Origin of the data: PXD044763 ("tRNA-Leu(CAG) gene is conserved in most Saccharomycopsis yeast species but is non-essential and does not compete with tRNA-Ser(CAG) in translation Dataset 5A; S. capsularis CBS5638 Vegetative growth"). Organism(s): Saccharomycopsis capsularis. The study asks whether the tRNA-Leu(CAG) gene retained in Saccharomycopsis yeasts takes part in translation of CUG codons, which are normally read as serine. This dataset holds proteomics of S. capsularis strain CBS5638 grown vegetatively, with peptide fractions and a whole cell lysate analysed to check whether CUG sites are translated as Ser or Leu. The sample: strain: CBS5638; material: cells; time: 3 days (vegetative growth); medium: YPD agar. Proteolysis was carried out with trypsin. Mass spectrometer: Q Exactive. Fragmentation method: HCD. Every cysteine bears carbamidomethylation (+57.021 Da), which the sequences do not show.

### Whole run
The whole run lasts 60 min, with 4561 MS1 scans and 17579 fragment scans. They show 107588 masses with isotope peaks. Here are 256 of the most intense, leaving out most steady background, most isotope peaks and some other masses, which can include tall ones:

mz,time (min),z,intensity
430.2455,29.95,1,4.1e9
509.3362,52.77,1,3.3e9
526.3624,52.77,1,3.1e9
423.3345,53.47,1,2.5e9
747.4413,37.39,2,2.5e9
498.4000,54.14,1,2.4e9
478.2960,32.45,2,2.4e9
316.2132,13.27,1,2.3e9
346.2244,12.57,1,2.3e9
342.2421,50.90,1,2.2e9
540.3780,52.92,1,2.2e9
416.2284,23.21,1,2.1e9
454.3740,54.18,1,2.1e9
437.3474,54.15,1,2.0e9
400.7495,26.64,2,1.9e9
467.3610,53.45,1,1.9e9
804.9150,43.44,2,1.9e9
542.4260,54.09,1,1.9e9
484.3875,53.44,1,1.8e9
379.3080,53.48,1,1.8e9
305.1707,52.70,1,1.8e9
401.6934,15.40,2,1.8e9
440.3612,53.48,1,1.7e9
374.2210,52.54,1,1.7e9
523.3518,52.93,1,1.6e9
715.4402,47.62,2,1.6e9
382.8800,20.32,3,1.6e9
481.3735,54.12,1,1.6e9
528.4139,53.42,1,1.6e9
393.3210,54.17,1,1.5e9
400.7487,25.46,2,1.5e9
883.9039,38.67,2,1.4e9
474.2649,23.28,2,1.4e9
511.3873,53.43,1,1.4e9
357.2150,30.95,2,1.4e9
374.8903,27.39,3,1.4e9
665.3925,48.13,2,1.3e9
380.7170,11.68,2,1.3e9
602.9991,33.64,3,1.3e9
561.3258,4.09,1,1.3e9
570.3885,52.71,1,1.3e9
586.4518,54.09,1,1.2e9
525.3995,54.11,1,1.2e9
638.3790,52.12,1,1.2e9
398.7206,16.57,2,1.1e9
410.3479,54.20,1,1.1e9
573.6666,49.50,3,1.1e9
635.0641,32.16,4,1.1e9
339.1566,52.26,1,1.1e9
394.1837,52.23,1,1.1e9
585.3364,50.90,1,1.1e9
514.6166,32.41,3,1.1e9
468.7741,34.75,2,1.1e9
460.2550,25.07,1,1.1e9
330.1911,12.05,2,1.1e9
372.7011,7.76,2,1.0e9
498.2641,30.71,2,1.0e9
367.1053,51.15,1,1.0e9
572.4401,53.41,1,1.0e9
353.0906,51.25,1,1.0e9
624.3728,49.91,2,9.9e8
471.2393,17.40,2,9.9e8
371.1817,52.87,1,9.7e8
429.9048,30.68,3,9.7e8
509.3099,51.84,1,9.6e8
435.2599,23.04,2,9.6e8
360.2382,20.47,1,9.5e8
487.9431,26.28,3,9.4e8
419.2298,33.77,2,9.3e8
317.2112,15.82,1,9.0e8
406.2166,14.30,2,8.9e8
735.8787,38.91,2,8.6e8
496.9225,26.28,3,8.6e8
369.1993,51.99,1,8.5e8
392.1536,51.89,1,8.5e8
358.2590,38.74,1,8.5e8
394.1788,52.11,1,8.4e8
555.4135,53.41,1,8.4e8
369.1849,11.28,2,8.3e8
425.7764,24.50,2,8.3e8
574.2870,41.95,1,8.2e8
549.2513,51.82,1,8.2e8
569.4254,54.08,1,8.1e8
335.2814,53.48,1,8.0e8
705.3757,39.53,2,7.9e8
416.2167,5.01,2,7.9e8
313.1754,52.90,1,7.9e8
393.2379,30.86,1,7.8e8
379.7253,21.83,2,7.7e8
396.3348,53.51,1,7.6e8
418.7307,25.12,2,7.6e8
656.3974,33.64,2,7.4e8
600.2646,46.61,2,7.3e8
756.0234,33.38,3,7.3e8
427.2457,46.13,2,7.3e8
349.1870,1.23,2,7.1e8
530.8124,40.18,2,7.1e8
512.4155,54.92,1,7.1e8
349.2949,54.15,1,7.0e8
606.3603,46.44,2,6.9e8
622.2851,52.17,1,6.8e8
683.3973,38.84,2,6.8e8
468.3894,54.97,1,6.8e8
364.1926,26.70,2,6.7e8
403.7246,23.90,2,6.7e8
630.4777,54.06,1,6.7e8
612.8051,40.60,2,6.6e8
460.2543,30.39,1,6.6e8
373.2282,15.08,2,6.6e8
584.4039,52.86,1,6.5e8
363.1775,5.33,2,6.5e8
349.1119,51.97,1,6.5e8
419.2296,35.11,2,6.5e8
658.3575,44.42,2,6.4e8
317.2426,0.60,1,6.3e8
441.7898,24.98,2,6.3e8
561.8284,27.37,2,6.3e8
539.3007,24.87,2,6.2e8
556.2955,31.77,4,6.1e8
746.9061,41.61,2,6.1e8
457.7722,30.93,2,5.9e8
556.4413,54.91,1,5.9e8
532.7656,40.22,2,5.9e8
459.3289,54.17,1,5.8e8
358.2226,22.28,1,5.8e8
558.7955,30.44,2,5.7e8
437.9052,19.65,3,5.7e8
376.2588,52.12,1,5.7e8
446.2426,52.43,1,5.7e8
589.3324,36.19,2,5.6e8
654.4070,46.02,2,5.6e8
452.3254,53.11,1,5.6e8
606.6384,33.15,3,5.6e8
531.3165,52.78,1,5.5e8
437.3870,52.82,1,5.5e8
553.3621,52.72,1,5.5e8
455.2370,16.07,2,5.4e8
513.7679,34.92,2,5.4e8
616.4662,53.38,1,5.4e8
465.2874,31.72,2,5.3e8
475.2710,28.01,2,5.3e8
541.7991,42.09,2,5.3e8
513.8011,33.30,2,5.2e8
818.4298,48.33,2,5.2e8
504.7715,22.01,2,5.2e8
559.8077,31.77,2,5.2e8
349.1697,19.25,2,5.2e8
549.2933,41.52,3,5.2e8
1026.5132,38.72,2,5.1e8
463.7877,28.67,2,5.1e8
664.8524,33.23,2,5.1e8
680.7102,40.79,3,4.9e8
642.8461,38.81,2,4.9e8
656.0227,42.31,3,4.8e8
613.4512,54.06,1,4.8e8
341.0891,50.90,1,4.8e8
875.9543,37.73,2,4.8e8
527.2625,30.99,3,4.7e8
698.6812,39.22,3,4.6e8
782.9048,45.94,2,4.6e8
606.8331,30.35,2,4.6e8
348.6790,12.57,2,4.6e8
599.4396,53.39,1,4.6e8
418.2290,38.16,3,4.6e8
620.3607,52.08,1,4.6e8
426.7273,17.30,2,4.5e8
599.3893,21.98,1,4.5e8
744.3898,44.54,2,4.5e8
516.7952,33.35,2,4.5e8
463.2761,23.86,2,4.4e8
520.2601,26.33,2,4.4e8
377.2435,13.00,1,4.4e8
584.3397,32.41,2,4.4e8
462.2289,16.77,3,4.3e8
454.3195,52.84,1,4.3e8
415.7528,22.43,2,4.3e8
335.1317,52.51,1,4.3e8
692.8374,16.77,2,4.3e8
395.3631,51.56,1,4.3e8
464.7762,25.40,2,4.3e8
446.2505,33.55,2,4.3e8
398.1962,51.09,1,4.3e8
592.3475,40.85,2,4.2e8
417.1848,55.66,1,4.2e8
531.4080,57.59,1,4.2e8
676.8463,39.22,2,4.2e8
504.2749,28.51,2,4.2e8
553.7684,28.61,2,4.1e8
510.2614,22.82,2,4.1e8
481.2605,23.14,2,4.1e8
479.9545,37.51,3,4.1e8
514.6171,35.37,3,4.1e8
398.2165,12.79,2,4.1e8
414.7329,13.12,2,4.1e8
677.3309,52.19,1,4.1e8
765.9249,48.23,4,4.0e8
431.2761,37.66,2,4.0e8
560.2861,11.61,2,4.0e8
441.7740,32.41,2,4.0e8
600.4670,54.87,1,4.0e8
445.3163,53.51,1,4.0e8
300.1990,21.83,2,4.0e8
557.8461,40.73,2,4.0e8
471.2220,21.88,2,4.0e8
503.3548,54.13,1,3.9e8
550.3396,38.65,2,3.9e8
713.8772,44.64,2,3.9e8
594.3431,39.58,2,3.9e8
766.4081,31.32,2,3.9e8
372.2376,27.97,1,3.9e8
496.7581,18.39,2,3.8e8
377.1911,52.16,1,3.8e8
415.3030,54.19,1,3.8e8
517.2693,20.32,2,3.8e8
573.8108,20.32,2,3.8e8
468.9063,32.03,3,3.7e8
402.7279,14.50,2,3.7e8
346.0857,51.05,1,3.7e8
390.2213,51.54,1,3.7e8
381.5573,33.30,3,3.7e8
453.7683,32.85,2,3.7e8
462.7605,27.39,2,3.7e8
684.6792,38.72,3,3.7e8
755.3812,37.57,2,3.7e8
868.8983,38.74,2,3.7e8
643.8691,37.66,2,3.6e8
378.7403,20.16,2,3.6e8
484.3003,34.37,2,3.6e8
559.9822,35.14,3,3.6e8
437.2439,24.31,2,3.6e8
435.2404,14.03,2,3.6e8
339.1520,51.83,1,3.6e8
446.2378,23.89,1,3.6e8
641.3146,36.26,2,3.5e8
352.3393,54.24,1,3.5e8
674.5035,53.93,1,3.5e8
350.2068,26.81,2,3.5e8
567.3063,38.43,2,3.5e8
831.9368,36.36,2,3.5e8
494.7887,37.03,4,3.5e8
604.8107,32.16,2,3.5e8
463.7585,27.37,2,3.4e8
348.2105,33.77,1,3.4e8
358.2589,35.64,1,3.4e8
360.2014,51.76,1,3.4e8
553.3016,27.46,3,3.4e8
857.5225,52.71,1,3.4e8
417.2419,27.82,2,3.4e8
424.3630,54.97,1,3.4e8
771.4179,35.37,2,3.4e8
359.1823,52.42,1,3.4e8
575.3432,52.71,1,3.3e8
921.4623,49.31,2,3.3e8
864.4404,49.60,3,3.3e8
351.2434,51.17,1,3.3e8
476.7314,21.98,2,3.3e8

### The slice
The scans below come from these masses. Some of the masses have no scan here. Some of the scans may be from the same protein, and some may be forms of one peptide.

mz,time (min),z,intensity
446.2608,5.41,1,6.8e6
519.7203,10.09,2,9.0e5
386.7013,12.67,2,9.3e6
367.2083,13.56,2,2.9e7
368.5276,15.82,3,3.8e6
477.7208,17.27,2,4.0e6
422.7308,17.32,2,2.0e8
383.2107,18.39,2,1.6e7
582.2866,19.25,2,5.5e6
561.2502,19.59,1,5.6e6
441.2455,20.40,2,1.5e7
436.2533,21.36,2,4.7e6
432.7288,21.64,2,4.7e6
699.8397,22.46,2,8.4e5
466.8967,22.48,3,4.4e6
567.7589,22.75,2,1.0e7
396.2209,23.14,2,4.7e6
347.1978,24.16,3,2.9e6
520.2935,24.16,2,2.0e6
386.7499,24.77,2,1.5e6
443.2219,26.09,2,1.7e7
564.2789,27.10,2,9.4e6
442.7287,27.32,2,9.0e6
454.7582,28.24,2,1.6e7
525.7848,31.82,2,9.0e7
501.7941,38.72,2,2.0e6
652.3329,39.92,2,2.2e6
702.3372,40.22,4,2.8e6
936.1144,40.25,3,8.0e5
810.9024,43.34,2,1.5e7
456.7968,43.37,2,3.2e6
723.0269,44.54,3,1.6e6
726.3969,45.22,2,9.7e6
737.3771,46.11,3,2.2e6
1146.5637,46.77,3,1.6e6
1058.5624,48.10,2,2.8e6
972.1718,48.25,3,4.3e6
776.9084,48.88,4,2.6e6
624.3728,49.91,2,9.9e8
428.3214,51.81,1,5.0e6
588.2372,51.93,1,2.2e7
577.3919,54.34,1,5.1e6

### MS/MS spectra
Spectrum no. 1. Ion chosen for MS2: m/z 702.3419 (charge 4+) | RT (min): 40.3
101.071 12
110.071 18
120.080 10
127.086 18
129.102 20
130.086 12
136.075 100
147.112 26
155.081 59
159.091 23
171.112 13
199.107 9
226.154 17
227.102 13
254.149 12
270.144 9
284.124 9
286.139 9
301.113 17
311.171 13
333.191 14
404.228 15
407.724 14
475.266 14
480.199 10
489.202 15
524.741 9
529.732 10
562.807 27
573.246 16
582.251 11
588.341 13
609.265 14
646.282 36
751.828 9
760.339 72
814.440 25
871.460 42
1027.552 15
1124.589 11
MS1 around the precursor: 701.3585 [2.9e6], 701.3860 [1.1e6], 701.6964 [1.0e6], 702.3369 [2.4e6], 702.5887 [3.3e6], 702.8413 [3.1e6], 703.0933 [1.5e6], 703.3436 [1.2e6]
Putative peptide: DGQVHDTHSVSAGLDYPGVGPELAAWK 0.99
Source protein: Tryptophan synthase (DASC09_028090, A0AAV5QL85, Saccharomycopsis crataegensis)
Fragment matches: 147.112 [y1]; 333.191 [y2]; 404.228 [y3]; 475.266 [y4]; 588.341 [y5]; 814.440 [y7]; 407.724 [y7 2+]; 871.460 [y8]; 1027.552 [y10]; 1124.589 [y11]; 562.807 [y11 2+]; 301.113 [b3]; 489.202 [b9 2+]; 582.251 [b11 2+]; 646.282 [b13 2+]; 760.339 [b15 2+]; 129.102 [y1-H2O]; 130.086 [y1-NH3]; 480.199 [b9-H2O 2+]; 529.732 [b10-H2O 2+]; 573.246 [b11-H2O 2+]; 609.265 [b12-NH3 2+]; 751.828 [b15-NH3 2+]; 127.086 [int(PG-CO)]; 155.081 [int(PG)]; 171.112 [int(GL)]; 199.107 [int(PE-CO)]; 227.102 [int(PE)]; 254.149 [int(PGV)]; 284.124 [int(GPE)]; 286.139 [int(GLD)]; 311.171 [int(PGVG)]; 101.071 [immonium Q]; 110.071 [immonium H]; 136.075 [immonium Y]; 159.091 [immonium W]

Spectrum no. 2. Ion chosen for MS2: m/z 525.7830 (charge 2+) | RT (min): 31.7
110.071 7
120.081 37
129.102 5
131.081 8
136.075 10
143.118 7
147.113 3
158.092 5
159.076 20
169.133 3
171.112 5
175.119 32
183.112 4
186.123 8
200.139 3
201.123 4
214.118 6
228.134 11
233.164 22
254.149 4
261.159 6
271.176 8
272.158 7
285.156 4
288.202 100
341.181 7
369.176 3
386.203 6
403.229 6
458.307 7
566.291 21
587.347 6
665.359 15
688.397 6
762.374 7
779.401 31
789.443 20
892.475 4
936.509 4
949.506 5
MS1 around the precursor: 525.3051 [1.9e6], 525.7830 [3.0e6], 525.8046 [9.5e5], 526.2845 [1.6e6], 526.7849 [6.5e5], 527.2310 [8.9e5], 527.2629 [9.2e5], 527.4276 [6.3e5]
Putative peptide: TGLNVYDIR 0.99
Source protein: Carboxypeptidase (DASC09_019470, A0AAV5QJ30, Saccharomycopsis crataegensis)
Fragment matches: 175.119 [y1]; 288.202 [y2]; 403.229 [y3]; 566.291 [y4]; 665.359 [y5]; 779.401 [y6]; 949.506 [y8]; 159.076 [b2]; 272.158 [b3]; 386.203 [b4]; 158.092 [y1-NH3]; 271.176 [y2-NH3]; 762.374 [y6-NH3]; 254.149 [b3-H2O]; 369.176 [b4-NH3]; 131.081 [a2]; 143.118 [int(GL-CO)]; 171.112 [int(GL)]; 186.123 [int(NV-CO)]; 200.139 [int(LN-CO)]; 214.118 [int(NV)]; 228.134 [int(LN)]; 285.156 [int(GLN)]; 136.075 [immonium Y]

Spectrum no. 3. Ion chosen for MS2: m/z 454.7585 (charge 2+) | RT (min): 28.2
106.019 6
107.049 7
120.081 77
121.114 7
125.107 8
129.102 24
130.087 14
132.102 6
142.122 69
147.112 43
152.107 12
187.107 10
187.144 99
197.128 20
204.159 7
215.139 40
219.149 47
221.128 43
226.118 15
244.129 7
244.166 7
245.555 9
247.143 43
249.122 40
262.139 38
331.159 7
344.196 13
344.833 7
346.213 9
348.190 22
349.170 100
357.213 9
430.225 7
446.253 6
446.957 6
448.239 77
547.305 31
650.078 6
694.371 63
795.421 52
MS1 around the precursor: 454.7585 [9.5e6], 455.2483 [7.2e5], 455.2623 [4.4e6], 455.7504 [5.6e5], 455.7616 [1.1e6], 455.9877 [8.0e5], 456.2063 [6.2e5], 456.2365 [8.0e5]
Putative peptide: ITFVVSDK 0.99
Source protein: Acetyl-CoA carboxylase (DASC09_011690, A0AAV5QGQ6, Saccharomycopsis crataegensis)
Fragment matches: 147.112 [y1]; 262.139 [y2]; 349.170 [y3]; 448.239 [y4]; 547.305 [y5]; 694.371 [y6]; 795.421 [y7]; 215.139 [b2]; 129.102 [y1-H2O]; 130.087 [y1-NH3]; 244.129 [y2-H2O]; 331.159 [y3-H2O]; 430.225 [y4-H2O]; 197.128 [b2-H2O]; 344.196 [b3-H2O]; 187.144 [a2]; 187.107 [int(VS)]; 219.149 [int(FV-CO)]; 221.128 [int(TF-CO)]; 247.143 [int(FV)]; 249.122 [int(TF)]; 346.213 [int(FVV)]; 348.190 [int(TFV)]; 120.081 [immonium F]

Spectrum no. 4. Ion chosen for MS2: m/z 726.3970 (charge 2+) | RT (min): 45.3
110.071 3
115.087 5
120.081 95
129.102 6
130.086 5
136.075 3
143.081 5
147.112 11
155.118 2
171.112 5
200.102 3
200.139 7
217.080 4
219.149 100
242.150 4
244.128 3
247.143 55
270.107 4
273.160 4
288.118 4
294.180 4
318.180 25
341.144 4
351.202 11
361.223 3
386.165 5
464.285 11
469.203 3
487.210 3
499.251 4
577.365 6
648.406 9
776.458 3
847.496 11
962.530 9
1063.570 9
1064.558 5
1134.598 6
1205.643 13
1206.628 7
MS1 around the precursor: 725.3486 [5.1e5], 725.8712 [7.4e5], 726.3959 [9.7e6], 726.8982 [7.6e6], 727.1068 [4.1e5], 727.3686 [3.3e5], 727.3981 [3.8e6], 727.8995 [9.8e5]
Putative peptide: FVAATDAQALLGFK 0.99
Source protein: Tryptophan synthase (DASC09_028090, A0AAV5QL85, Saccharomycopsis crataegensis)
Fragment matches: 147.112 [y1]; 294.180 [y2]; 351.202 [y3]; 464.285 [y4]; 577.365 [y5]; 648.406 [y6]; 776.458 [y7]; 847.496 [y8]; 962.530 [y9]; 1063.570 [y10]; 1134.598 [y11]; 1205.643 [y12]; 247.143 [b2]; 318.180 [b3]; 129.102 [y1-H2O]; 130.086 [y1-NH3]; 219.149 [a2]; 115.087 [int(AA-CO)]; 143.081 [int(AA)]; 171.112 [int(VA)]; 200.102 [int(AQ)]; 217.080 [int(TD)]; 242.150 [int(VAA)]; 244.128 [int(AAT)]; 270.107 [int(ATD-H2O)]; 288.118 [int(ATD)]; 386.165 [int(DAQA)]; 120.081 [immonium F]

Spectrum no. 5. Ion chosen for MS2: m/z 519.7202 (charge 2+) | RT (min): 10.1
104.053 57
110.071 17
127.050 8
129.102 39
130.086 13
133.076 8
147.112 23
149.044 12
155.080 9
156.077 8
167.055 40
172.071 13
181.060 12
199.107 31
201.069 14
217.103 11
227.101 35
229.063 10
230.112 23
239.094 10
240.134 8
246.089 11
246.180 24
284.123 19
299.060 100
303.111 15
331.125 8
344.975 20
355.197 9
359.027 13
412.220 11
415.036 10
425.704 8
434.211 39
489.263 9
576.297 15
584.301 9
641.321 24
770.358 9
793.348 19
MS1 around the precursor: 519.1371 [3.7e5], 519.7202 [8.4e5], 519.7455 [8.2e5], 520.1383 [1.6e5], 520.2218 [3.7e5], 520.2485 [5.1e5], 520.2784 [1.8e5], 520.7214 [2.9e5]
Putative peptide: MNGCSGADVK 0.99
Source protein: 26S proteasome regulatory subunit 8 homolog (DASC09_032430, A0AAV5QMB4, Saccharomycopsis crataegensis)
Fragment matches: 147.112 [y1]; 246.180 [y2]; 489.263 [y5]; 576.297 [y6]; 793.348 [y8]; 246.089 [b2]; 303.111 [b3]; 129.102 [y1-H2O]; 130.086 [y1-NH3]; 229.063 [b2-NH3]; 331.125 [int(SGAD)]; 104.053 [immonium M]

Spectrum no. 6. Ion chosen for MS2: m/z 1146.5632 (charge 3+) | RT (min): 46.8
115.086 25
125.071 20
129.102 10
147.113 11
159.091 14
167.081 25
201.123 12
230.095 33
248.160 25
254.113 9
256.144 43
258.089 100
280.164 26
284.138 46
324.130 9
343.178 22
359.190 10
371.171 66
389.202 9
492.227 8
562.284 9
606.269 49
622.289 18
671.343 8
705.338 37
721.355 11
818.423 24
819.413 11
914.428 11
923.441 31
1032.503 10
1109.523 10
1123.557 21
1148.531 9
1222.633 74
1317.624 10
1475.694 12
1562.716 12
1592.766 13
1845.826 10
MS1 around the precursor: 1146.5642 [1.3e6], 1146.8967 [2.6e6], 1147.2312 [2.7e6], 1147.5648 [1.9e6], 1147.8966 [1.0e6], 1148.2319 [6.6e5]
Putative peptide: unidentified

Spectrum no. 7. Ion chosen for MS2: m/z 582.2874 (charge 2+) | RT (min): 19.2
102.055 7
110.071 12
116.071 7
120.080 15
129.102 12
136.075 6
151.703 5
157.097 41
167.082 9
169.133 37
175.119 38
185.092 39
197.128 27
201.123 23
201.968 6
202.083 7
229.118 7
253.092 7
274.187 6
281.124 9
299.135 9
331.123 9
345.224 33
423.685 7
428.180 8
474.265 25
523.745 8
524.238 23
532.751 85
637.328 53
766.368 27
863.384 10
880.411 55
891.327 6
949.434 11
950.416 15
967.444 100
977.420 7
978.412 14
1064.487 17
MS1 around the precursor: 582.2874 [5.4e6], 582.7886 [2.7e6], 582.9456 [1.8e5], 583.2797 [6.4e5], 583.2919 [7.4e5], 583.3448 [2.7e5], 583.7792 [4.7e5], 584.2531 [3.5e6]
Putative peptide: VPSNEYEAVR 0.99
Source protein: Rab GDP dissociation inhibitor (DASC09_040620, A0AAV5QQ44, Saccharomycopsis crataegensis)
Fragment matches: 175.119 [y1]; 274.187 [y2]; 345.224 [y3]; 474.265 [y4]; 637.328 [y5]; 766.368 [y6]; 880.411 [y7]; 967.444 [y8]; 1064.487 [y9]; 532.751 [y9 2+]; 197.128 [b2]; 863.384 [y7-NH3]; 949.434 [y8-H2O]; 950.416 [y8-NH3]; 523.745 [y9-H2O 2+]; 524.238 [y9-NH3 2+]; 169.133 [a2]; 157.097 [int(PS-CO)]; 167.082 [int(PS-H2O)]; 185.092 [int(PS)]; 202.083 [int(SN)]; 281.124 [int(PSN-H2O)]; 299.135 [int(PSN)]; 331.123 [int(SNE)]; 428.180 [int(PSNE)]; 102.055 [immonium E]; 136.075 [immonium Y]

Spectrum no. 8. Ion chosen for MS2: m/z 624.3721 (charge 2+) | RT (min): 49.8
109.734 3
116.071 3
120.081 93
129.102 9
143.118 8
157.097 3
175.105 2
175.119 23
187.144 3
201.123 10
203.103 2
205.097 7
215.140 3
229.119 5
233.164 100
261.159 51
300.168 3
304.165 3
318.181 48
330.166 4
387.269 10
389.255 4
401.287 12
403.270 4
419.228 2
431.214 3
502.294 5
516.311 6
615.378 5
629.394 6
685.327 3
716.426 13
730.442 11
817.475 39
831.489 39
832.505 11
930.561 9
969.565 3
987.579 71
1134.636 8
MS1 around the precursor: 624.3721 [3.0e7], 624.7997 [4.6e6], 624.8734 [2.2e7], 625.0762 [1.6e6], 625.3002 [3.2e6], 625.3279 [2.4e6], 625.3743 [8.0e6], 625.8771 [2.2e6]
Putative peptide: no reliable match

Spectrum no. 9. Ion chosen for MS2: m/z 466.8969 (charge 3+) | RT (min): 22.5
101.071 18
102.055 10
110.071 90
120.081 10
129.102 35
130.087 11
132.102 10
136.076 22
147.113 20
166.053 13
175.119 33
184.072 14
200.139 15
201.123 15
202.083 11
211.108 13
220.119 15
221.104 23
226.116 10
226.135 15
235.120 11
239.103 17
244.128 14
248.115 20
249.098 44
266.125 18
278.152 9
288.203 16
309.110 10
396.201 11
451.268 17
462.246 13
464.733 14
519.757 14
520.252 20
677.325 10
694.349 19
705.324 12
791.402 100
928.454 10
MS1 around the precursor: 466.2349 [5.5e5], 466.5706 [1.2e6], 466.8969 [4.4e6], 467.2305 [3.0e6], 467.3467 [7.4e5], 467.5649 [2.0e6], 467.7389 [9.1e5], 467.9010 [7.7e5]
Putative peptide: NDLQHPNEYIR 0.99
Source protein: Coatomer subunit beta (DASC09_037740, A0AAV5QPU6, Saccharomycopsis crataegensis)
Fragment matches: 175.119 [y1]; 288.203 [y2]; 451.268 [y3]; 226.135 [y3 2+]; 694.349 [y5]; 791.402 [y6]; 396.201 [y6 2+]; 928.454 [y7]; 464.733 [y7 2+]; 705.324 [b6]; 677.325 [y5-NH3]; 519.757 [y8-H2O 2+]; 520.252 [y8-NH3 2+]; 202.083 [a2]; 266.125 [int(QH)]; 101.071 [immonium Q]; 102.055 [immonium E]; 110.071 [immonium H]; 136.076 [immonium Y]

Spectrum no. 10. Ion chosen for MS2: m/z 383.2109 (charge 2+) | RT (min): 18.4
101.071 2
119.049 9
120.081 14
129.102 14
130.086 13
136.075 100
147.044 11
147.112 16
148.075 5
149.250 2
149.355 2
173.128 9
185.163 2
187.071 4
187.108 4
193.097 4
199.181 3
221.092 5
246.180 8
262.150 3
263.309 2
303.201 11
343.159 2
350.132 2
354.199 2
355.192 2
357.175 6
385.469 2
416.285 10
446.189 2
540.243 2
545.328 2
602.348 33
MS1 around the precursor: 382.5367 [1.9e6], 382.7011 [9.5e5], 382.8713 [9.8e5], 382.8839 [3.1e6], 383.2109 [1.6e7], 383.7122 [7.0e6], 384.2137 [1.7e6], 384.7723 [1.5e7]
Putative peptide: YGEIGVK 0.99
Source protein: Acetyl-CoA carboxylase (DASC09_011690, A0AAV5QGQ6, Saccharomycopsis crataegensis)
Fragment matches: 147.112 [y1]; 246.180 [y2]; 303.201 [y3]; 416.285 [y4]; 545.328 [y5]; 602.348 [y6]; 221.092 [b2]; 350.132 [b3]; 129.102 [y1-H2O]; 130.086 [y1-NH3]; 193.097 [a2]; 187.071 [int(GE)]; 357.175 [int(GEIG)]; 136.075 [immonium Y]

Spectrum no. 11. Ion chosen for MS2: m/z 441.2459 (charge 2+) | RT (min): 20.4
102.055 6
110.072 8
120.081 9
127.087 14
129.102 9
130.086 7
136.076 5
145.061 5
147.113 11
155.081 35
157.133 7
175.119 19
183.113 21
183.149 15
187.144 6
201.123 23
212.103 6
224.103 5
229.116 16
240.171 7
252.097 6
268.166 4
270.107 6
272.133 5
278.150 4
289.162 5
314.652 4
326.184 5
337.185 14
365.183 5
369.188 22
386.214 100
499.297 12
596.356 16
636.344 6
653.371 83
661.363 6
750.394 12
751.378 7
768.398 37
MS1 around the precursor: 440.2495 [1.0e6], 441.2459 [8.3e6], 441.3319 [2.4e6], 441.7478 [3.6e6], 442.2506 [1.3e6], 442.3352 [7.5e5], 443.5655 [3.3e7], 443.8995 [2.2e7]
Putative peptide: IDGPIPNR 0.99
Source protein: Acetyl-CoA carboxylase (DASC09_011690, A0AAV5QGQ6, Saccharomycopsis crataegensis)
Fragment matches: 175.119 [y1]; 289.162 [y2]; 386.214 [y3]; 499.297 [y4]; 596.356 [y5]; 653.371 [y6]; 768.398 [y7]; 229.116 [b2]; 272.133 [y2-NH3]; 369.188 [y3-NH3]; 636.344 [y6-NH3]; 750.394 [y7-H2O]; 751.378 [y7-NH3]; 365.183 [b4-H2O]; 201.123 [a2]; 127.087 [int(GP-CO)]; 155.081 [int(GP)]; 212.103 [int(PN)]; 268.166 [int(GPI)]; 270.107 [int(DGP)]

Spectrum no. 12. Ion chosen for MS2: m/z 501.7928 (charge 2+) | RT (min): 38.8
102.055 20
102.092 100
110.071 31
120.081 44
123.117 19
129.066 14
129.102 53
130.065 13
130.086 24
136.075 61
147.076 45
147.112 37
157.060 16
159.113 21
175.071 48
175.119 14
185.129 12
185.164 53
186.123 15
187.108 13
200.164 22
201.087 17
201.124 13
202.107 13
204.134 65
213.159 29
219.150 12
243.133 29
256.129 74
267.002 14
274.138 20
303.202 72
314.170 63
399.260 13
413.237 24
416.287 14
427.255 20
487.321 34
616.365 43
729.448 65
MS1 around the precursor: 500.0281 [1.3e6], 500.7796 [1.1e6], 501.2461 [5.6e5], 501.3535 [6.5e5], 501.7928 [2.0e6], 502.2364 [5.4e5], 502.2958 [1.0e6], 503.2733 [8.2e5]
Putative peptide: SSVLEAIVGK 0.99
Source protein: dynamin GTPase (DASC09_002030, A0AAV5QFB7, Saccharomycopsis crataegensis)
Fragment matches: 147.112 [y1]; 204.134 [y2]; 303.202 [y3]; 416.287 [y4]; 487.321 [y5]; 616.365 [y6]; 729.448 [y7]; 175.071 [b2]; 274.138 [b3]; 129.102 [y1-H2O]; 130.086 [y1-NH3]; 186.123 [y2-H2O]; 187.108 [y2-NH3]; 399.260 [y4-NH3]; 157.060 [b2-H2O]; 256.129 [b3-H2O]; 147.076 [a2]; 185.129 [int(AI)]; 185.164 [int(VL-CO)]; 201.087 [int(EA)]; 213.159 [int(VL)]; 243.133 [int(LE)]; 314.170 [int(LEA)]; 413.237 [int(VLEA)]; 427.255 [int(LEAI)]; 102.055 [immonium E]

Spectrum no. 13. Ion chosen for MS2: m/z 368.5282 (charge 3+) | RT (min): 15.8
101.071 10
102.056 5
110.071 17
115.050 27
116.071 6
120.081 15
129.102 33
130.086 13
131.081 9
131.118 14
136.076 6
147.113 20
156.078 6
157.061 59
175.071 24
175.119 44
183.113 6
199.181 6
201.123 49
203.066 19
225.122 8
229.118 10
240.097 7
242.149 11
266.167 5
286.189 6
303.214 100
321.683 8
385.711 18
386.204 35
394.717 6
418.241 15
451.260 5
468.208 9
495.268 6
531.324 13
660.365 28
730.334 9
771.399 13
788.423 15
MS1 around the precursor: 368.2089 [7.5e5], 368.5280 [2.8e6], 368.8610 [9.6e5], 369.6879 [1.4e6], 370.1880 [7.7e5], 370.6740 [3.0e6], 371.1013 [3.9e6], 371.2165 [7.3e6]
Putative peptide: SDIQEIDKR 0.99
Source protein: Autophagy-related protein (DASC09_058130, A0AAV5QVD2, Saccharomycopsis crataegensis)
Fragment matches: 175.119 [y1]; 303.214 [y2]; 418.241 [y3]; 531.324 [y4]; 266.167 [y4 2+]; 660.365 [y5]; 788.423 [y6]; 394.717 [y6 2+]; 451.260 [y7 2+]; 203.066 [b2]; 286.189 [y2-NH3]; 321.683 [y5-H2O 2+]; 771.399 [y6-NH3]; 385.711 [y6-H2O 2+]; 386.204 [y6-NH3 2+]; 175.071 [a2]; 201.123 [int(DI-CO)]; 229.118 [int(DI)]; 242.149 [int(IQ)]; 101.071 [immonium Q]; 102.056 [immonium E]

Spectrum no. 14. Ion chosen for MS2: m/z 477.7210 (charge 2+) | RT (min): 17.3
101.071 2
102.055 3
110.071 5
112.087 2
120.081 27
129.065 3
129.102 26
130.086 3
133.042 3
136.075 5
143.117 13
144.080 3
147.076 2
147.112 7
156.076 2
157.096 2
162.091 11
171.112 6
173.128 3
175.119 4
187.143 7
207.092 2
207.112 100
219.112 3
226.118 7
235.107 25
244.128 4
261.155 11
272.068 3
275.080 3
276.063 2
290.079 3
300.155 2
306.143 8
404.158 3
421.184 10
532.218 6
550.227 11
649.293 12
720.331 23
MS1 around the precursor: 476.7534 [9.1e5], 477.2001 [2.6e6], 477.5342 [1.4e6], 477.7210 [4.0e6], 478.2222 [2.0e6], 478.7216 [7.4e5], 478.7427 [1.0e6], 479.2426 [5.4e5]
Putative peptide: SFAVECNK 0.99
Source protein: COPII subunit (DASC09_005790, A0AAV5QFY2, Saccharomycopsis crataegensis)
Fragment matches: 147.112 [y1]; 261.155 [y2]; 421.184 [y3]; 550.227 [y4]; 649.293 [y5]; 720.331 [y6]; 235.107 [b2]; 306.143 [b3]; 129.102 [y1-H2O]; 130.086 [y1-NH3]; 244.128 [y2-NH3]; 404.158 [y3-NH3]; 532.218 [y4-H2O]; 207.112 [a2]; 143.117 [int(AV-CO)]; 171.112 [int(AV)]; 219.112 [int(FA)]; 272.068 [int(EC-H2O)]; 275.080 [int(CN)]; 290.079 [int(EC)]; 300.155 [int(AVE)]; 102.055 [immonium E]; 120.081 [immonium F]; 133.042 [immonium C(cam)]

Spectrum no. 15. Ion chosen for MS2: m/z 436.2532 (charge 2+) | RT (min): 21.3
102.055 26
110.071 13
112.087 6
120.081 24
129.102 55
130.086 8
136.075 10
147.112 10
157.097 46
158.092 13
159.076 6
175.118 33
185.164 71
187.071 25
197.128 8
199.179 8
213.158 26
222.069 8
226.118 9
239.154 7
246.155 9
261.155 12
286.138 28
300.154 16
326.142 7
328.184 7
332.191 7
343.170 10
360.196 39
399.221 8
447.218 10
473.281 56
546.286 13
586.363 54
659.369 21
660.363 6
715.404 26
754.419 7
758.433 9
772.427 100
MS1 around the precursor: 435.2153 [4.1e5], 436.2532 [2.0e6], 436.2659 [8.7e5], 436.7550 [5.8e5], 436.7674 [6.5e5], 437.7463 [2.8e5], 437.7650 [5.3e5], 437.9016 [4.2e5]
Putative peptide: VGELINAR 0.99
Source protein: Translation initiation factor RLI1 (DASC09_002860, A0AAV5QDY8, Saccharomycopsis crataegensis)
Fragment matches: 175.118 [y1]; 246.155 [y2]; 360.196 [y3]; 473.281 [y4]; 586.363 [y5]; 715.404 [y6]; 772.427 [y7]; 157.097 [b2]; 286.138 [b3]; 399.221 [b4]; 158.092 [y1-NH3]; 343.170 [y3-NH3]; 754.419 [y7-H2O]; 129.102 [a2]; 159.076 [int(GE-CO)]; 187.071 [int(GE)]; 300.154 [int(GEL)]; 102.055 [immonium E]; 112.087 [immonium R-NH3]

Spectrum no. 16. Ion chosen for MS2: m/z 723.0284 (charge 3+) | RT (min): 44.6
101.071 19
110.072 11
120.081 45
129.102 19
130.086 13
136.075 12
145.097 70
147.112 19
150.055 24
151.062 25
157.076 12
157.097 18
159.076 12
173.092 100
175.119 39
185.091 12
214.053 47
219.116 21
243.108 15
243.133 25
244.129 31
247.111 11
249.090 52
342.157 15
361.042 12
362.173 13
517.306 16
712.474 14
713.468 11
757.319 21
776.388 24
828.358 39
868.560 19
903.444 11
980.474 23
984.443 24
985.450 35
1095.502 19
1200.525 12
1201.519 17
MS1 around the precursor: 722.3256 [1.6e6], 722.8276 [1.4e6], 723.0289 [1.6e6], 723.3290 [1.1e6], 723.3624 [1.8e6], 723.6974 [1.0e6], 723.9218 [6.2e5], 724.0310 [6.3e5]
Putative peptide: TM[Oxidation]LELLNQLDGFGSDDRVK 0.90
Source protein: 26S proteasome regulatory subunit 6A (DASC09_052740, A0AAV5QTW8, Saccharomycopsis crataegensis)
Fragment matches: 147.112 [y1]; 517.306 [y4]; 776.388 [y7]; 980.474 [y9]; 1095.502 [y10]; 903.444 [y16 2+]; 249.090 [b2]; 362.173 [b3]; 129.102 [y1-H2O]; 130.086 [y1-NH3]; 185.091 [b2-CH4SO]; 101.071 [immonium Q]; 120.081 [immonium F]

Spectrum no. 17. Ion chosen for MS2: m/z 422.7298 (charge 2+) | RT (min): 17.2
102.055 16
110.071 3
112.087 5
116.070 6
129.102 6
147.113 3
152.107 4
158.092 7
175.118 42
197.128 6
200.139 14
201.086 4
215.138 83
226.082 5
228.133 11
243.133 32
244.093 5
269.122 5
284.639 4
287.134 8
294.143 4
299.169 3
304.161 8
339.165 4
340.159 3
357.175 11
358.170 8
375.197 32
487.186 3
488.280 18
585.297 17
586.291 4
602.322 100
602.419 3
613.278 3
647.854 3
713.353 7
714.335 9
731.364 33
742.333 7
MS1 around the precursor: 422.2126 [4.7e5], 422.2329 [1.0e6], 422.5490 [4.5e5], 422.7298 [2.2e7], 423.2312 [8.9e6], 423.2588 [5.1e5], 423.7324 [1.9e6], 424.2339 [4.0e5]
Putative peptide: LENLAER 0.90; alternatively IENLAER 0.10
Source protein: Nascent polypeptide-associated complex subunit alpha (DASC09_053080, A0AAV5QST2, Saccharomycopsis crataegensis)
Fragment matches for the first candidate: 175.118 [y1]; 304.161 [y2]; 375.197 [y3]; 488.280 [y4]; 602.322 [y5]; 731.364 [y6]; 243.133 [b2]; 357.175 [b3]; 158.092 [y1-NH3]; 287.134 [y2-NH3]; 358.170 [y3-NH3]; 585.297 [y5-NH3]; 713.353 [y6-H2O]; 714.335 [y6-NH3]; 339.165 [b3-H2O]; 215.138 [a2]; 200.139 [int(NL-CO)]; 201.086 [int(AE)]; 226.082 [int(EN-H2O)]; 228.133 [int(NL)]; 244.093 [int(EN)]; 299.169 [int(NLA)]; 102.055 [immonium E]; 112.087 [immonium R-NH3]

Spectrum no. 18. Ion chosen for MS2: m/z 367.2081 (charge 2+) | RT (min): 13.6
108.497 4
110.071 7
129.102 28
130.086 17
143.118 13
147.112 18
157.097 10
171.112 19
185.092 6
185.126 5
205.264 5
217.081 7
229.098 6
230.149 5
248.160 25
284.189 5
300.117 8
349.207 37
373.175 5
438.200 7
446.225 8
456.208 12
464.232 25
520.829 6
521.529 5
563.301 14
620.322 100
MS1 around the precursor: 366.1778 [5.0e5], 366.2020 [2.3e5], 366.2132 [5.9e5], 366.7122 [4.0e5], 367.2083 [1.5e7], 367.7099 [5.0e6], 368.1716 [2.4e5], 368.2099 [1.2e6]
Putative peptide: unknown

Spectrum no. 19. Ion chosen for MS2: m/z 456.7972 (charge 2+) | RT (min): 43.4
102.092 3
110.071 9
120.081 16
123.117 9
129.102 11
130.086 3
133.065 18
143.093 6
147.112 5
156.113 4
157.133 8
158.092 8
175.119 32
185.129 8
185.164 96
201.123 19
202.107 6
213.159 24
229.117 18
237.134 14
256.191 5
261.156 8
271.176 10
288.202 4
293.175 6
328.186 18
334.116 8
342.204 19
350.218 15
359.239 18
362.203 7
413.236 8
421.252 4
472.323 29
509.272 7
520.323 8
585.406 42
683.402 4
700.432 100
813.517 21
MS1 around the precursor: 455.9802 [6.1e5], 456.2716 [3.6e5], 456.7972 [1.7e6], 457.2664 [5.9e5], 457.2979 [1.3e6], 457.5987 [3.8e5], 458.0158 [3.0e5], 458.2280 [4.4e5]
Putative peptide: VLDLLALR 0.99
Source protein: dynamin GTPase (DASC09_002030, A0AAV5QFB7, Saccharomycopsis crataegensis)
Fragment matches: 175.119 [y1]; 288.202 [y2]; 359.239 [y3]; 472.323 [y4]; 585.406 [y5]; 700.432 [y6]; 813.517 [y7]; 213.159 [b2]; 328.186 [b3]; 158.092 [y1-NH3]; 271.176 [y2-NH3]; 683.402 [y6-NH3]; 342.204 [y6-NH3 2+]; 185.164 [a2]; 157.133 [int(LA-CO)]; 185.129 [int(LA)]; 201.123 [int(LD-CO)]; 229.117 [int(LD)]; 413.236 [int(DLLA)]

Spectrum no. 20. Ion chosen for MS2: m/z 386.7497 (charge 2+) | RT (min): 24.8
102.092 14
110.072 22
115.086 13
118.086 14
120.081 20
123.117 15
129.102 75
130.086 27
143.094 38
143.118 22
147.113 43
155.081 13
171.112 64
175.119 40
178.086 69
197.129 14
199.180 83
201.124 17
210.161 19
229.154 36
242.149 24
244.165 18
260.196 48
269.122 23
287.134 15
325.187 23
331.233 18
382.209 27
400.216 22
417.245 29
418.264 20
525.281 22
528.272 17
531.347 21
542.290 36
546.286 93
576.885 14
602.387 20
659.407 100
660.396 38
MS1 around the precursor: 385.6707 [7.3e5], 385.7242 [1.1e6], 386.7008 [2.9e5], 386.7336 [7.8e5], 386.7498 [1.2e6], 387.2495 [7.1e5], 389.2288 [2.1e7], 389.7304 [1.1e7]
Putative peptide: LGALSAIK 0.99
Source protein: Mitochondrial import inner membrane translocase subunit TIM17 (DASC09_044720, A0AAV5QRW0, Saccharomycopsis crataegensis)
Fragment matches: 147.113 [y1]; 260.196 [y2]; 331.233 [y3]; 418.264 [y4]; 531.347 [y5]; 602.387 [y6]; 659.407 [y7]; 171.112 [b2]; 242.149 [b3]; 129.102 [y1-H2O]; 130.086 [y1-NH3]; 201.124 [y4-NH3 2+]; 143.118 [a2]

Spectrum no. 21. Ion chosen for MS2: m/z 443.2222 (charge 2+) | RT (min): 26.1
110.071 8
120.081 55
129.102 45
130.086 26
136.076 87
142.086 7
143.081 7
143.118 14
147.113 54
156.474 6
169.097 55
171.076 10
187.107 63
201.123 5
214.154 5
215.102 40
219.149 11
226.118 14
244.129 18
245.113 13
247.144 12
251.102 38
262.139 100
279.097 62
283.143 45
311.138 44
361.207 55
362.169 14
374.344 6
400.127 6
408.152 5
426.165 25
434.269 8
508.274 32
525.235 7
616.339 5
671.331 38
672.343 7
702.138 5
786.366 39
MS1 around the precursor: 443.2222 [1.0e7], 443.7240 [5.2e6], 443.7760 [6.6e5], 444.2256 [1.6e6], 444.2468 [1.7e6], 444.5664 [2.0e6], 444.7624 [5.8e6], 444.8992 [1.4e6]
Putative peptide: VDYFVDK 0.99
Source protein: NADH-cytochrome b5 reductase (DASC09_002400, A0AAV5QES5, Saccharomycopsis crataegensis)
Fragment matches: 147.113 [y1]; 262.139 [y2]; 361.207 [y3]; 508.274 [y4]; 671.331 [y5]; 786.366 [y6]; 215.102 [b2]; 525.235 [b4]; 129.102 [y1-H2O]; 130.086 [y1-NH3]; 244.129 [y2-H2O]; 245.113 [y2-NH3]; 187.107 [a2]; 219.149 [int(FV-CO)]; 247.144 [int(FV)]; 251.102 [int(DY-CO)]; 279.097 [int(DY)]; 283.143 [int(YF-CO)]; 311.138 [int(YF)]; 362.169 [int(FVD)]; 426.165 [int(DYF)]; 120.081 [immonium F]; 136.076 [immonium Y]

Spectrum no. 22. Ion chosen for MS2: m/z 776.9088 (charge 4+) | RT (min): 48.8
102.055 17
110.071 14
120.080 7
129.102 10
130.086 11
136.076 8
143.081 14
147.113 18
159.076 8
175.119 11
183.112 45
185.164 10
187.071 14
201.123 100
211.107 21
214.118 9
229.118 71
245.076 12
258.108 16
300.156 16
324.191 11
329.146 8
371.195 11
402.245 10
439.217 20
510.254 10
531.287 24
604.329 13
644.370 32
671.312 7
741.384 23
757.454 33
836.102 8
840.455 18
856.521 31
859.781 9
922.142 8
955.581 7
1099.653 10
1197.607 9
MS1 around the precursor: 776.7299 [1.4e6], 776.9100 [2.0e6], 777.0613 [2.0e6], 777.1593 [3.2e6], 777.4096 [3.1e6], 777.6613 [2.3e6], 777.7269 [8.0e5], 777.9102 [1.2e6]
Putative peptide: EVLDIAAAAVKPGVTTD[Methyl]EIDEIVHNETIK 0.20; alternatively EVLDIAAAAVKPGVTTDE[Methyl]IDEIVHNETIK 0.10
Source protein: Methionine aminopeptidase (DASC09_014940, A0AAV5QIE5, Saccharomycopsis crataegensis), if the peptide is right
Fragment matches for the first candidate: 147.113 [y1]; 604.329 [y5]; 741.384 [y6]; 371.195 [y6 2+]; 840.455 [y7]; 1197.607 [y10]; 229.118 [b2]; 129.102 [y1-H2O]; 130.086 [y1-NH3]; 211.107 [b2-H2O]; 324.191 [b3-H2O]; 439.217 [b4-H2O]; 102.055 [a1]; 201.123 [a2]; 143.081 [int(AA)]; 214.118 [int(AAA)]; 245.076 [int(DE)]; 300.156 [int(DIA)]; 110.071 [immonium H]

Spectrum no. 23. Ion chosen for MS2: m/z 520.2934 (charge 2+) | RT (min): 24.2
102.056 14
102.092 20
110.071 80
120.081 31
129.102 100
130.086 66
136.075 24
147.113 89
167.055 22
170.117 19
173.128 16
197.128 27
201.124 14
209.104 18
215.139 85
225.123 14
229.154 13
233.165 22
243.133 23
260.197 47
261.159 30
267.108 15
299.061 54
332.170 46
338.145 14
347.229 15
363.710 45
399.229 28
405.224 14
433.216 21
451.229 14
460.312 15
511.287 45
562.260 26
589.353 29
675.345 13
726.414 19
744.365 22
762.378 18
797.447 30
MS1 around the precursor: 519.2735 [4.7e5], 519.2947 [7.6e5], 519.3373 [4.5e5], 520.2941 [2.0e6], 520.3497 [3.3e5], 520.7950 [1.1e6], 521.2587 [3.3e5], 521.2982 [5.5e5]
Putative peptide: ELAHELSLK 0.99
Source protein: Smr domain-containing protein (DASC09_041600, A0AAV5QPH3, Saccharomycopsis crataegensis)
Fragment matches: 147.113 [y1]; 260.197 [y2]; 347.229 [y3]; 460.312 [y4]; 589.353 [y5]; 726.414 [y6]; 363.710 [y6 2+]; 797.447 [y7]; 399.229 [y7 2+]; 243.133 [b2]; 451.229 [b4]; 129.102 [y1-H2O]; 130.086 [y1-NH3]; 225.123 [b2-H2O]; 433.216 [b4-H2O]; 562.260 [b5-H2O]; 675.345 [b6-H2O]; 762.378 [b7-H2O]; 102.056 [a1]; 215.139 [a2]; 511.287 [prec-H2O 2+]; 173.128 [int(LS-CO)]; 201.124 [int(LS)]; 209.104 [int(AH)]; 267.108 [int(HE)]; 338.145 [int(AHE)]; 110.071 [immonium H]

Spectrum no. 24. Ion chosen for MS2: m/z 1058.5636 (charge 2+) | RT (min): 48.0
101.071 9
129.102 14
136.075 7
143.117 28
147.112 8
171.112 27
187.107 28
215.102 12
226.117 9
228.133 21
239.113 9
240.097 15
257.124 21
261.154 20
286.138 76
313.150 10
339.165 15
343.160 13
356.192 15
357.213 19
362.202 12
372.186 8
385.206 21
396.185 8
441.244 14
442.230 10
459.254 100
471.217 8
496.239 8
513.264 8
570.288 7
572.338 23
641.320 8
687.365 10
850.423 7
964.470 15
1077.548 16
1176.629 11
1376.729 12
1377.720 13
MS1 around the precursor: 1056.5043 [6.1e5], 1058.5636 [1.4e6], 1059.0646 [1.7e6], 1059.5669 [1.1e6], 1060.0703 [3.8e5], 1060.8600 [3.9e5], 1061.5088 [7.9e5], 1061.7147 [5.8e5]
Putative peptide: not identified

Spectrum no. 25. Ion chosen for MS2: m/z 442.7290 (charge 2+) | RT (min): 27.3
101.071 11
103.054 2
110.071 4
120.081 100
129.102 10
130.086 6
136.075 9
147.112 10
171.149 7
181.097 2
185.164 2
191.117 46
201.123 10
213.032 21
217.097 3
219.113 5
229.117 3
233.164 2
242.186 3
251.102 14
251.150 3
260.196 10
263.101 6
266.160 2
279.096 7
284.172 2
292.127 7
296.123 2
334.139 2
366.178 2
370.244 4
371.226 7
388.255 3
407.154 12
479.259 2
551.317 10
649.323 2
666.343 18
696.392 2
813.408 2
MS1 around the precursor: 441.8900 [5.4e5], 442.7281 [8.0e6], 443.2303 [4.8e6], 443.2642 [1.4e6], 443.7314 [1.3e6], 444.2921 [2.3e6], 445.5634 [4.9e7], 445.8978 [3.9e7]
Putative peptide: AFDYQLK 0.99
Source protein: Hsp90 chaperone protein kinase-targeting subunit (DASC09_060500, A0AAV5QVH9, Saccharomycopsis crataegensis)
Fragment matches: 147.112 [y1]; 260.196 [y2]; 388.255 [y3]; 551.317 [y4]; 666.343 [y5]; 813.408 [y6]; 219.113 [b2]; 334.139 [b3]; 129.102 [y1-H2O]; 130.086 [y1-NH3]; 242.186 [y2-H2O]; 370.244 [y3-H2O]; 371.226 [y3-NH3]; 649.323 [y5-NH3]; 191.117 [a2]; 251.102 [int(DY-CO)]; 263.101 [int(FD)]; 279.096 [int(DY)]; 292.127 [int(YQ)]; 407.154 [int(DYQ)]; 101.071 [immonium Q]; 120.081 [immonium F]; 136.075 [immonium Y]

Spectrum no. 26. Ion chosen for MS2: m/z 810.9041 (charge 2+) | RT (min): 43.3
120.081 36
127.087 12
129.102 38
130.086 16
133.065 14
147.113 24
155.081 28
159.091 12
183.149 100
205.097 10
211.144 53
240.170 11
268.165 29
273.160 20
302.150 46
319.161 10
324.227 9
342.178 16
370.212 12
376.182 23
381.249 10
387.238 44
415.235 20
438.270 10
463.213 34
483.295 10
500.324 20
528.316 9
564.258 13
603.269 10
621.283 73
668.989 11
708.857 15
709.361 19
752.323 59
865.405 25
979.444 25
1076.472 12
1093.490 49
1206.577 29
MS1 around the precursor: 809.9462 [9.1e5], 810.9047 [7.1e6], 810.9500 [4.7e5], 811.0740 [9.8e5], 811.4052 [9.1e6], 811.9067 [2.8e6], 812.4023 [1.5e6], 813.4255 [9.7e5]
Putative peptide: FGPLLNNLMGGAGGGDK picked at isotope +3 0.30; alternatively FGPLLN[Deamidated]NLMGGAGGGDK picked at isotope +2 0.30; alternatively FGPLLNN[Deamidated]LMGGAGGGDK picked at isotope +2 0.25
Source protein: Guanine nucleotide exchange factor (DASC09_038700, A0AAV5QQH0, Saccharomycopsis crataegensis)
Fragment matches for the first candidate: 147.113 [y1]; 319.161 [y3]; 376.182 [y4]; 205.097 [b2]; 302.150 [b3]; 415.235 [b4]; 528.316 [b5]; 129.102 [y1-H2O]; 130.086 [y1-NH3]; 387.238 [a4]; 500.324 [a5]; 120.081 [immonium F]

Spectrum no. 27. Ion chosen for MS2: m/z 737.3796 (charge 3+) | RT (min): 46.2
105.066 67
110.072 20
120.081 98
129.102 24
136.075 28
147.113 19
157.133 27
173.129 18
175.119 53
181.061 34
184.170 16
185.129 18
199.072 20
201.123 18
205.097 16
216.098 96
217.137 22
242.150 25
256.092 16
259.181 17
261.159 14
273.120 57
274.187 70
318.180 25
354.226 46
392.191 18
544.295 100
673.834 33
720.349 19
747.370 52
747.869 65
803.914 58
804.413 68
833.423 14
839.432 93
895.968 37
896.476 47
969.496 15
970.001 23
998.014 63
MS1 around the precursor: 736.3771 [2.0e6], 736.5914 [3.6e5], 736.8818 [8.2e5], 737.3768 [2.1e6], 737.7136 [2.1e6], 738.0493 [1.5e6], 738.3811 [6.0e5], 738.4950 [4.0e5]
Putative peptide: SQGFLALFSGDTGEIRQEVR 0.99
Source protein: RuvB-like helicase (DASC09_017890, A0AAV5QIB0, Saccharomycopsis crataegensis)
Fragment matches: 175.119 [y1]; 274.187 [y2]; 544.295 [y9 2+]; 673.834 [y12 2+]; 747.370 [y13 2+]; 803.914 [y14 2+]; 839.432 [y15 2+]; 895.968 [y16 2+]; 998.014 [y18 2+]; 216.098 [b2]; 273.120 [b3]; 199.072 [b2-NH3]; 256.092 [b3-NH3]; 157.133 [int(LA-CO)]; 185.129 [int(LA)]; 205.097 [int(GF)]; 261.159 [int(FL)]; 318.180 [int(GFL)]; 120.081 [immonium F]; 747.869 [y13 2+ isotope]; 804.413 [y14 2+ isotope]; 896.476 [y16 2+ isotope]

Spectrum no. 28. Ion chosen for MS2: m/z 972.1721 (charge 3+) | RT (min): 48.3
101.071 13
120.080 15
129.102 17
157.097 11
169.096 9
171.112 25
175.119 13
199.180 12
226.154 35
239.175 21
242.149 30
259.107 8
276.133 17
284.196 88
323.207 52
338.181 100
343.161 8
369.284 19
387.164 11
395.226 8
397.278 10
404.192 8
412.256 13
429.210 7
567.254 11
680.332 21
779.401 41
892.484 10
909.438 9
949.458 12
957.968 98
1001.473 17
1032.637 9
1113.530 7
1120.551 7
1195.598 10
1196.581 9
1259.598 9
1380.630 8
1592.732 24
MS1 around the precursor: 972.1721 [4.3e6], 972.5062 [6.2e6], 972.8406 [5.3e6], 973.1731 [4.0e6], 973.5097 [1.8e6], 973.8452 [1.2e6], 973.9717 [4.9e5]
Putative peptide: IGLIQFQLSPPKPDMENNIVINDYR 0.99
Source protein: T-complex protein 1 subunit delta (DASC09_012760, A0AAV5QGW1, Saccharomycopsis crataegensis)
Fragment matches: 175.119 [y1]; 338.181 [y2]; 567.254 [y4]; 680.332 [y5]; 779.401 [y6]; 892.484 [y7]; 1592.732 [y13]; 909.438 [y15 2+]; 957.968 [y16 2+]; 1195.598 [y20 2+]; 171.112 [b2]; 284.196 [b3]; 397.278 [b4]; 949.458 [y16-NH3 2+]; 369.284 [a4]; 226.154 [int(PK)]; 242.149 [int(IQ)]; 276.133 [int(QF)]; 323.207 [int(PPK)]; 343.161 [int(IND)]; 395.226 [int(LSPP)]; 404.192 [int(QFQ)]; 412.256 [int(GLIQ)]; 101.071 [immonium Q]; 120.080 [immonium F]

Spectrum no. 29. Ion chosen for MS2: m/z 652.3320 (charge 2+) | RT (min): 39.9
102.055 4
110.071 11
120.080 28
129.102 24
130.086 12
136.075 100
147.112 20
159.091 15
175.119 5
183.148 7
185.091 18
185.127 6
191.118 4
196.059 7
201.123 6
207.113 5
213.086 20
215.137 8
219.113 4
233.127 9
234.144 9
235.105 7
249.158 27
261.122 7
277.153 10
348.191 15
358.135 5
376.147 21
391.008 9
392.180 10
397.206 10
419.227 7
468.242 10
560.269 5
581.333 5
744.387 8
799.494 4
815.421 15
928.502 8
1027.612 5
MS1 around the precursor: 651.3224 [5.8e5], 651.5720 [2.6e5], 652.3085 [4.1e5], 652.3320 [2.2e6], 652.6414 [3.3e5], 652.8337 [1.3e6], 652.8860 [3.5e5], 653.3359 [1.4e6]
Putative peptide: DPYLAYIAYSK 0.99
Source protein: Clathrin heavy chain (DASC09_028670, A0AAV5QLW8, Saccharomycopsis crataegensis)
Fragment matches: 147.112 [y1]; 234.144 [y2]; 397.206 [y3]; 468.242 [y4]; 744.387 [y6]; 815.421 [y7]; 928.502 [y8]; 213.086 [b2]; 376.147 [b3]; 560.269 [b5]; 129.102 [y1-H2O]; 130.086 [y1-NH3]; 358.135 [b3-H2O]; 185.091 [a2]; 185.127 [int(LA)]; 207.113 [int(AY-CO)]; 233.127 [int(PY-CO)]; 235.105 [int(AY)]; 249.158 [int(YL-CO)]; 261.122 [int(PY)]; 277.153 [int(YL)]; 348.191 [int(YLA)]; 419.227 [int(AYIA)]; 136.075 [immonium Y]

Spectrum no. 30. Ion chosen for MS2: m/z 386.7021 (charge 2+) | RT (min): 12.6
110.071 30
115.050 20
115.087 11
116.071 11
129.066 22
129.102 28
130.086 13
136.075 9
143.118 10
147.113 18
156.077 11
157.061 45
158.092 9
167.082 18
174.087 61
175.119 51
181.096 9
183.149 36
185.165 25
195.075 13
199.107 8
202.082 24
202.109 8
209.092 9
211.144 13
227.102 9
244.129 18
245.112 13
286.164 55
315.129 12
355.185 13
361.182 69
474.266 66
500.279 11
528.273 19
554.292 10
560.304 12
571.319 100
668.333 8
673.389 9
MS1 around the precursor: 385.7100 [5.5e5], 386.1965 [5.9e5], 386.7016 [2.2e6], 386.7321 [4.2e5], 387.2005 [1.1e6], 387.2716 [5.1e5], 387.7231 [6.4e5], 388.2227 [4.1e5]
Putative peptide: NSPLGER 0.95
Source protein: Mitochondrial import inner membrane translocase subunit TIM17 (DASC09_044720, A0AAV5QRW0, Saccharomycopsis crataegensis)
Fragment matches: 175.119 [y1]; 361.182 [y3]; 474.266 [y4]; 571.319 [y5]; 286.164 [y5 2+]; 202.082 [b2]; 158.092 [y1-NH3]; 554.292 [y5-NH3]; 174.087 [a2]; 183.149 [int(PL-CO)]; 211.144 [int(PL)]

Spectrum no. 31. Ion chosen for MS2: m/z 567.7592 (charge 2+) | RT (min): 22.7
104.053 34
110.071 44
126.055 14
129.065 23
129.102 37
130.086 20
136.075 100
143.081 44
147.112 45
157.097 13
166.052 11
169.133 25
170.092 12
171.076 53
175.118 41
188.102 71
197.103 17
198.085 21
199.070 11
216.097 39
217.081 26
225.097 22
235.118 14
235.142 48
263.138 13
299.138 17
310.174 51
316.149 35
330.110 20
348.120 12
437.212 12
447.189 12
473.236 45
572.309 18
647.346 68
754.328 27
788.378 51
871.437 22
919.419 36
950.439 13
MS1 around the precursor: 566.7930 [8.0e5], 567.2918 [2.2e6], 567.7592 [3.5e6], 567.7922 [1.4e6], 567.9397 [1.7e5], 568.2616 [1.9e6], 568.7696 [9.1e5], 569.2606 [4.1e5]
Putative peptide: NTMSEVYYK 0.99
Source protein: Rab GDP dissociation inhibitor (DASC09_040620, A0AAV5QQ44, Saccharomycopsis crataegensis)
Fragment matches: 147.112 [y1]; 310.174 [y2]; 473.236 [y3]; 572.309 [y4]; 788.378 [y6]; 919.419 [y7]; 216.097 [b2]; 129.102 [y1-H2O]; 130.086 [y1-NH3]; 198.085 [b2-H2O]; 199.070 [b2-NH3]; 330.110 [b3-NH3]; 188.102 [a2]; 217.081 [int(SE)]; 235.142 [int(VY-CO)]; 263.138 [int(VY)]; 316.149 [int(SEV)]; 348.120 [int(MSE)]; 447.189 [int(MSEV)]; 104.053 [immonium M]; 136.075 [immonium Y]

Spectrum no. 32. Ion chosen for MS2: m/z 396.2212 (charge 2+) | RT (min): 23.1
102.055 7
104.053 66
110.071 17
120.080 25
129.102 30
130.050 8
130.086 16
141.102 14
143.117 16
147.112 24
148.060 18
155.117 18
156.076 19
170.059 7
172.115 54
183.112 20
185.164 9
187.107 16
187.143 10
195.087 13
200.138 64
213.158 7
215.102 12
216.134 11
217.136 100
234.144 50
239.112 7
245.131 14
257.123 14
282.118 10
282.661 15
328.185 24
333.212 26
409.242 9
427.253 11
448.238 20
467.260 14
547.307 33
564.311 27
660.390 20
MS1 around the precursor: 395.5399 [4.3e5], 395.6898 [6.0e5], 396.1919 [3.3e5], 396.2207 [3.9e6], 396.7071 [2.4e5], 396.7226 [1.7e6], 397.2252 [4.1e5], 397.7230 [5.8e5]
Putative peptide: MLVDVSK 0.99
Source protein: T-complex protein 1 subunit delta (DASC09_012760, A0AAV5QGW1, Saccharomycopsis crataegensis)
Fragment matches: 147.112 [y1]; 234.144 [y2]; 333.212 [y3]; 448.238 [y4]; 547.307 [y5]; 660.390 [y6]; 245.131 [b2]; 129.102 [y1-H2O]; 130.086 [y1-NH3]; 216.134 [y2-H2O]; 217.136 [a2]; 185.164 [int(LV-CO)]; 187.107 [int(VS)]; 213.158 [int(LV)]; 215.102 [int(VD)]; 328.185 [int(LVD)]; 427.253 [int(LVDV)]; 104.053 [immonium M]

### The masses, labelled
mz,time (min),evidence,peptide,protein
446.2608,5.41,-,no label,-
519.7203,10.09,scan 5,MNGCSGADVK,26S proteasome regulatory subunit 8 homolog (A0AAV5QMB4)
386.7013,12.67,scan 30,NSPLGER,Mitochondrial import inner membrane translocase subunit TIM17 (A0AAV5QRW0)
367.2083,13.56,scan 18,no label,-
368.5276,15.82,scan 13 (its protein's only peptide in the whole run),SDIQEIDKR,Autophagy-related protein (A0AAV5QVD2) (rests on one peptide)
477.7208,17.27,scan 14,SFAVECNK,COPII subunit (A0AAV5QFY2)
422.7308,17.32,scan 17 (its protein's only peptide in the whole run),LENLAER,Nascent polypeptide-associated complex subunit alpha (A0AAV5QST2) (rests on one peptide)
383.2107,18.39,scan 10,YGEIGVK,Acetyl-CoA carboxylase (A0AAV5QGQ6)
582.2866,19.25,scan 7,VPSNEYEAVR,Rab GDP dissociation inhibitor (A0AAV5QQ44)
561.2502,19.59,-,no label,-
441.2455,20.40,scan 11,IDGPIPNR,Acetyl-CoA carboxylase (A0AAV5QGQ6)
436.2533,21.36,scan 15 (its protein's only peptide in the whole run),VGELINAR,Translation initiation factor RLI1 (A0AAV5QDY8) (rests on one peptide)
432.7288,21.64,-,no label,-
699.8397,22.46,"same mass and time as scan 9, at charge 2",NDLQHPNEYIR,Coatomer subunit beta (A0AAV5QPU6)
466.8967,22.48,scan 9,NDLQHPNEYIR,Coatomer subunit beta (A0AAV5QPU6)
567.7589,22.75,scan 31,NTMSEVYYK,Rab GDP dissociation inhibitor (A0AAV5QQ44)
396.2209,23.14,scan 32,MLVDVSK,T-complex protein 1 subunit delta (A0AAV5QGW1)
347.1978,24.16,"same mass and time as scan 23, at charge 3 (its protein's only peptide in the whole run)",ELAHELSLK,Smr domain-containing protein (A0AAV5QPH3) (rests on one peptide)
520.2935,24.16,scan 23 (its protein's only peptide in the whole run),ELAHELSLK,Smr domain-containing protein (A0AAV5QPH3) (rests on one peptide)
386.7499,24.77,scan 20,LGALSAIK,Mitochondrial import inner membrane translocase subunit TIM17 (A0AAV5QRW0)
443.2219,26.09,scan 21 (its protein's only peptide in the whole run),VDYFVDK,NADH-cytochrome b5 reductase (A0AAV5QES5) (rests on one peptide)
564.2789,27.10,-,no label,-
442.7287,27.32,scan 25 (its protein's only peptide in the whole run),AFDYQLK,Hsp90 chaperone protein kinase-targeting subunit (A0AAV5QVH9) (rests on one peptide)
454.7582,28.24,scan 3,ITFVVSDK,Acetyl-CoA carboxylase (A0AAV5QGQ6)
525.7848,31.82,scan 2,TGLNVYDIR,Carboxypeptidase (A0AAV5QJ30)
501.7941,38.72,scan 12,SSVLEAIVGK,dynamin GTPase (A0AAV5QFB7)
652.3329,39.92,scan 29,DPYLAYIAYSK,Clathrin heavy chain (A0AAV5QLW8)
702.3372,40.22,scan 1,DGQVHDTHSVSAGLDYPGVGPELAAWK,Tryptophan synthase (A0AAV5QL85)
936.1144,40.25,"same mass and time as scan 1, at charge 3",DGQVHDTHSVSAGLDYPGVGPELAAWK,Tryptophan synthase (A0AAV5QL85)
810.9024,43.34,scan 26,FGPLLNNLMGGAGGGDK picked at isotope +3 (uncertain),Guanine nucleotide exchange factor (A0AAV5QQH0)
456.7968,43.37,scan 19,VLDLLALR,dynamin GTPase (A0AAV5QFB7)
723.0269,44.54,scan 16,TM[Oxidation]LELLNQLDGFGSDDRVK,26S proteasome regulatory subunit 6A (A0AAV5QTW8)
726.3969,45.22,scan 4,FVAATDAQALLGFK,Tryptophan synthase (A0AAV5QL85)
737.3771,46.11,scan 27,SQGFLALFSGDTGEIRQEVR,RuvB-like helicase (A0AAV5QIB0)
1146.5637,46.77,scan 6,no label,-
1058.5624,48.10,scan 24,no label,-
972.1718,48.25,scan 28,IGLIQFQLSPPKPDMENNIVINDYR,T-complex protein 1 subunit delta (A0AAV5QGW1)
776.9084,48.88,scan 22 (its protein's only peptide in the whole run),EVLDIAAAAVKPGVTTD[Methyl]EIDEIVHNETIK (only a guess),"Methionine aminopeptidase (A0AAV5QIE5), if the peptide is right (rests on one peptide)"
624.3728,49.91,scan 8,no label,-
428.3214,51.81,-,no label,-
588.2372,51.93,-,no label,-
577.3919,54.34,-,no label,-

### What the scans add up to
- Scans 1 and 4: 2 peptides of Tryptophan synthase (DASC09_028090, A0AAV5QL85, Saccharomycopsis crataegensis). These scans cover residues 583-609 and 616-629 of its 702 residues.
- Scans 3, 10 and 11: 3 peptides of Acetyl-CoA carboxylase (DASC09_011690, A0AAV5QGQ6, Saccharomycopsis crataegensis). These scans cover residues 1040-1046, 1197-1204 and 1258-1265 of its 2227 residues.
- Scans 7 and 31: 2 peptides of Rab GDP dissociation inhibitor (DASC09_040620, A0AAV5QQ44, Saccharomycopsis crataegensis). These scans cover residues 117-126 and 164-172 of its 445 residues.
- Scans 12 and 19: 2 peptides of dynamin GTPase (DASC09_002030, A0AAV5QFB7, Saccharomycopsis crataegensis). These scans cover residues 258-267 and 582-589 of its 910 residues.
- Scans 20 and 30: 2 peptides of Mitochondrial import inner membrane translocase subunit TIM17 (DASC09_044720, A0AAV5QRW0, Saccharomycopsis crataegensis). These scans cover residues 43-49 and 51-58 of its 156 residues.
- Scans 28 and 32: 2 peptides of T-complex protein 1 subunit delta (DASC09_012760, A0AAV5QGW1, Saccharomycopsis crataegensis). These scans cover residues 83-89 and 242-266 of its 535 residues.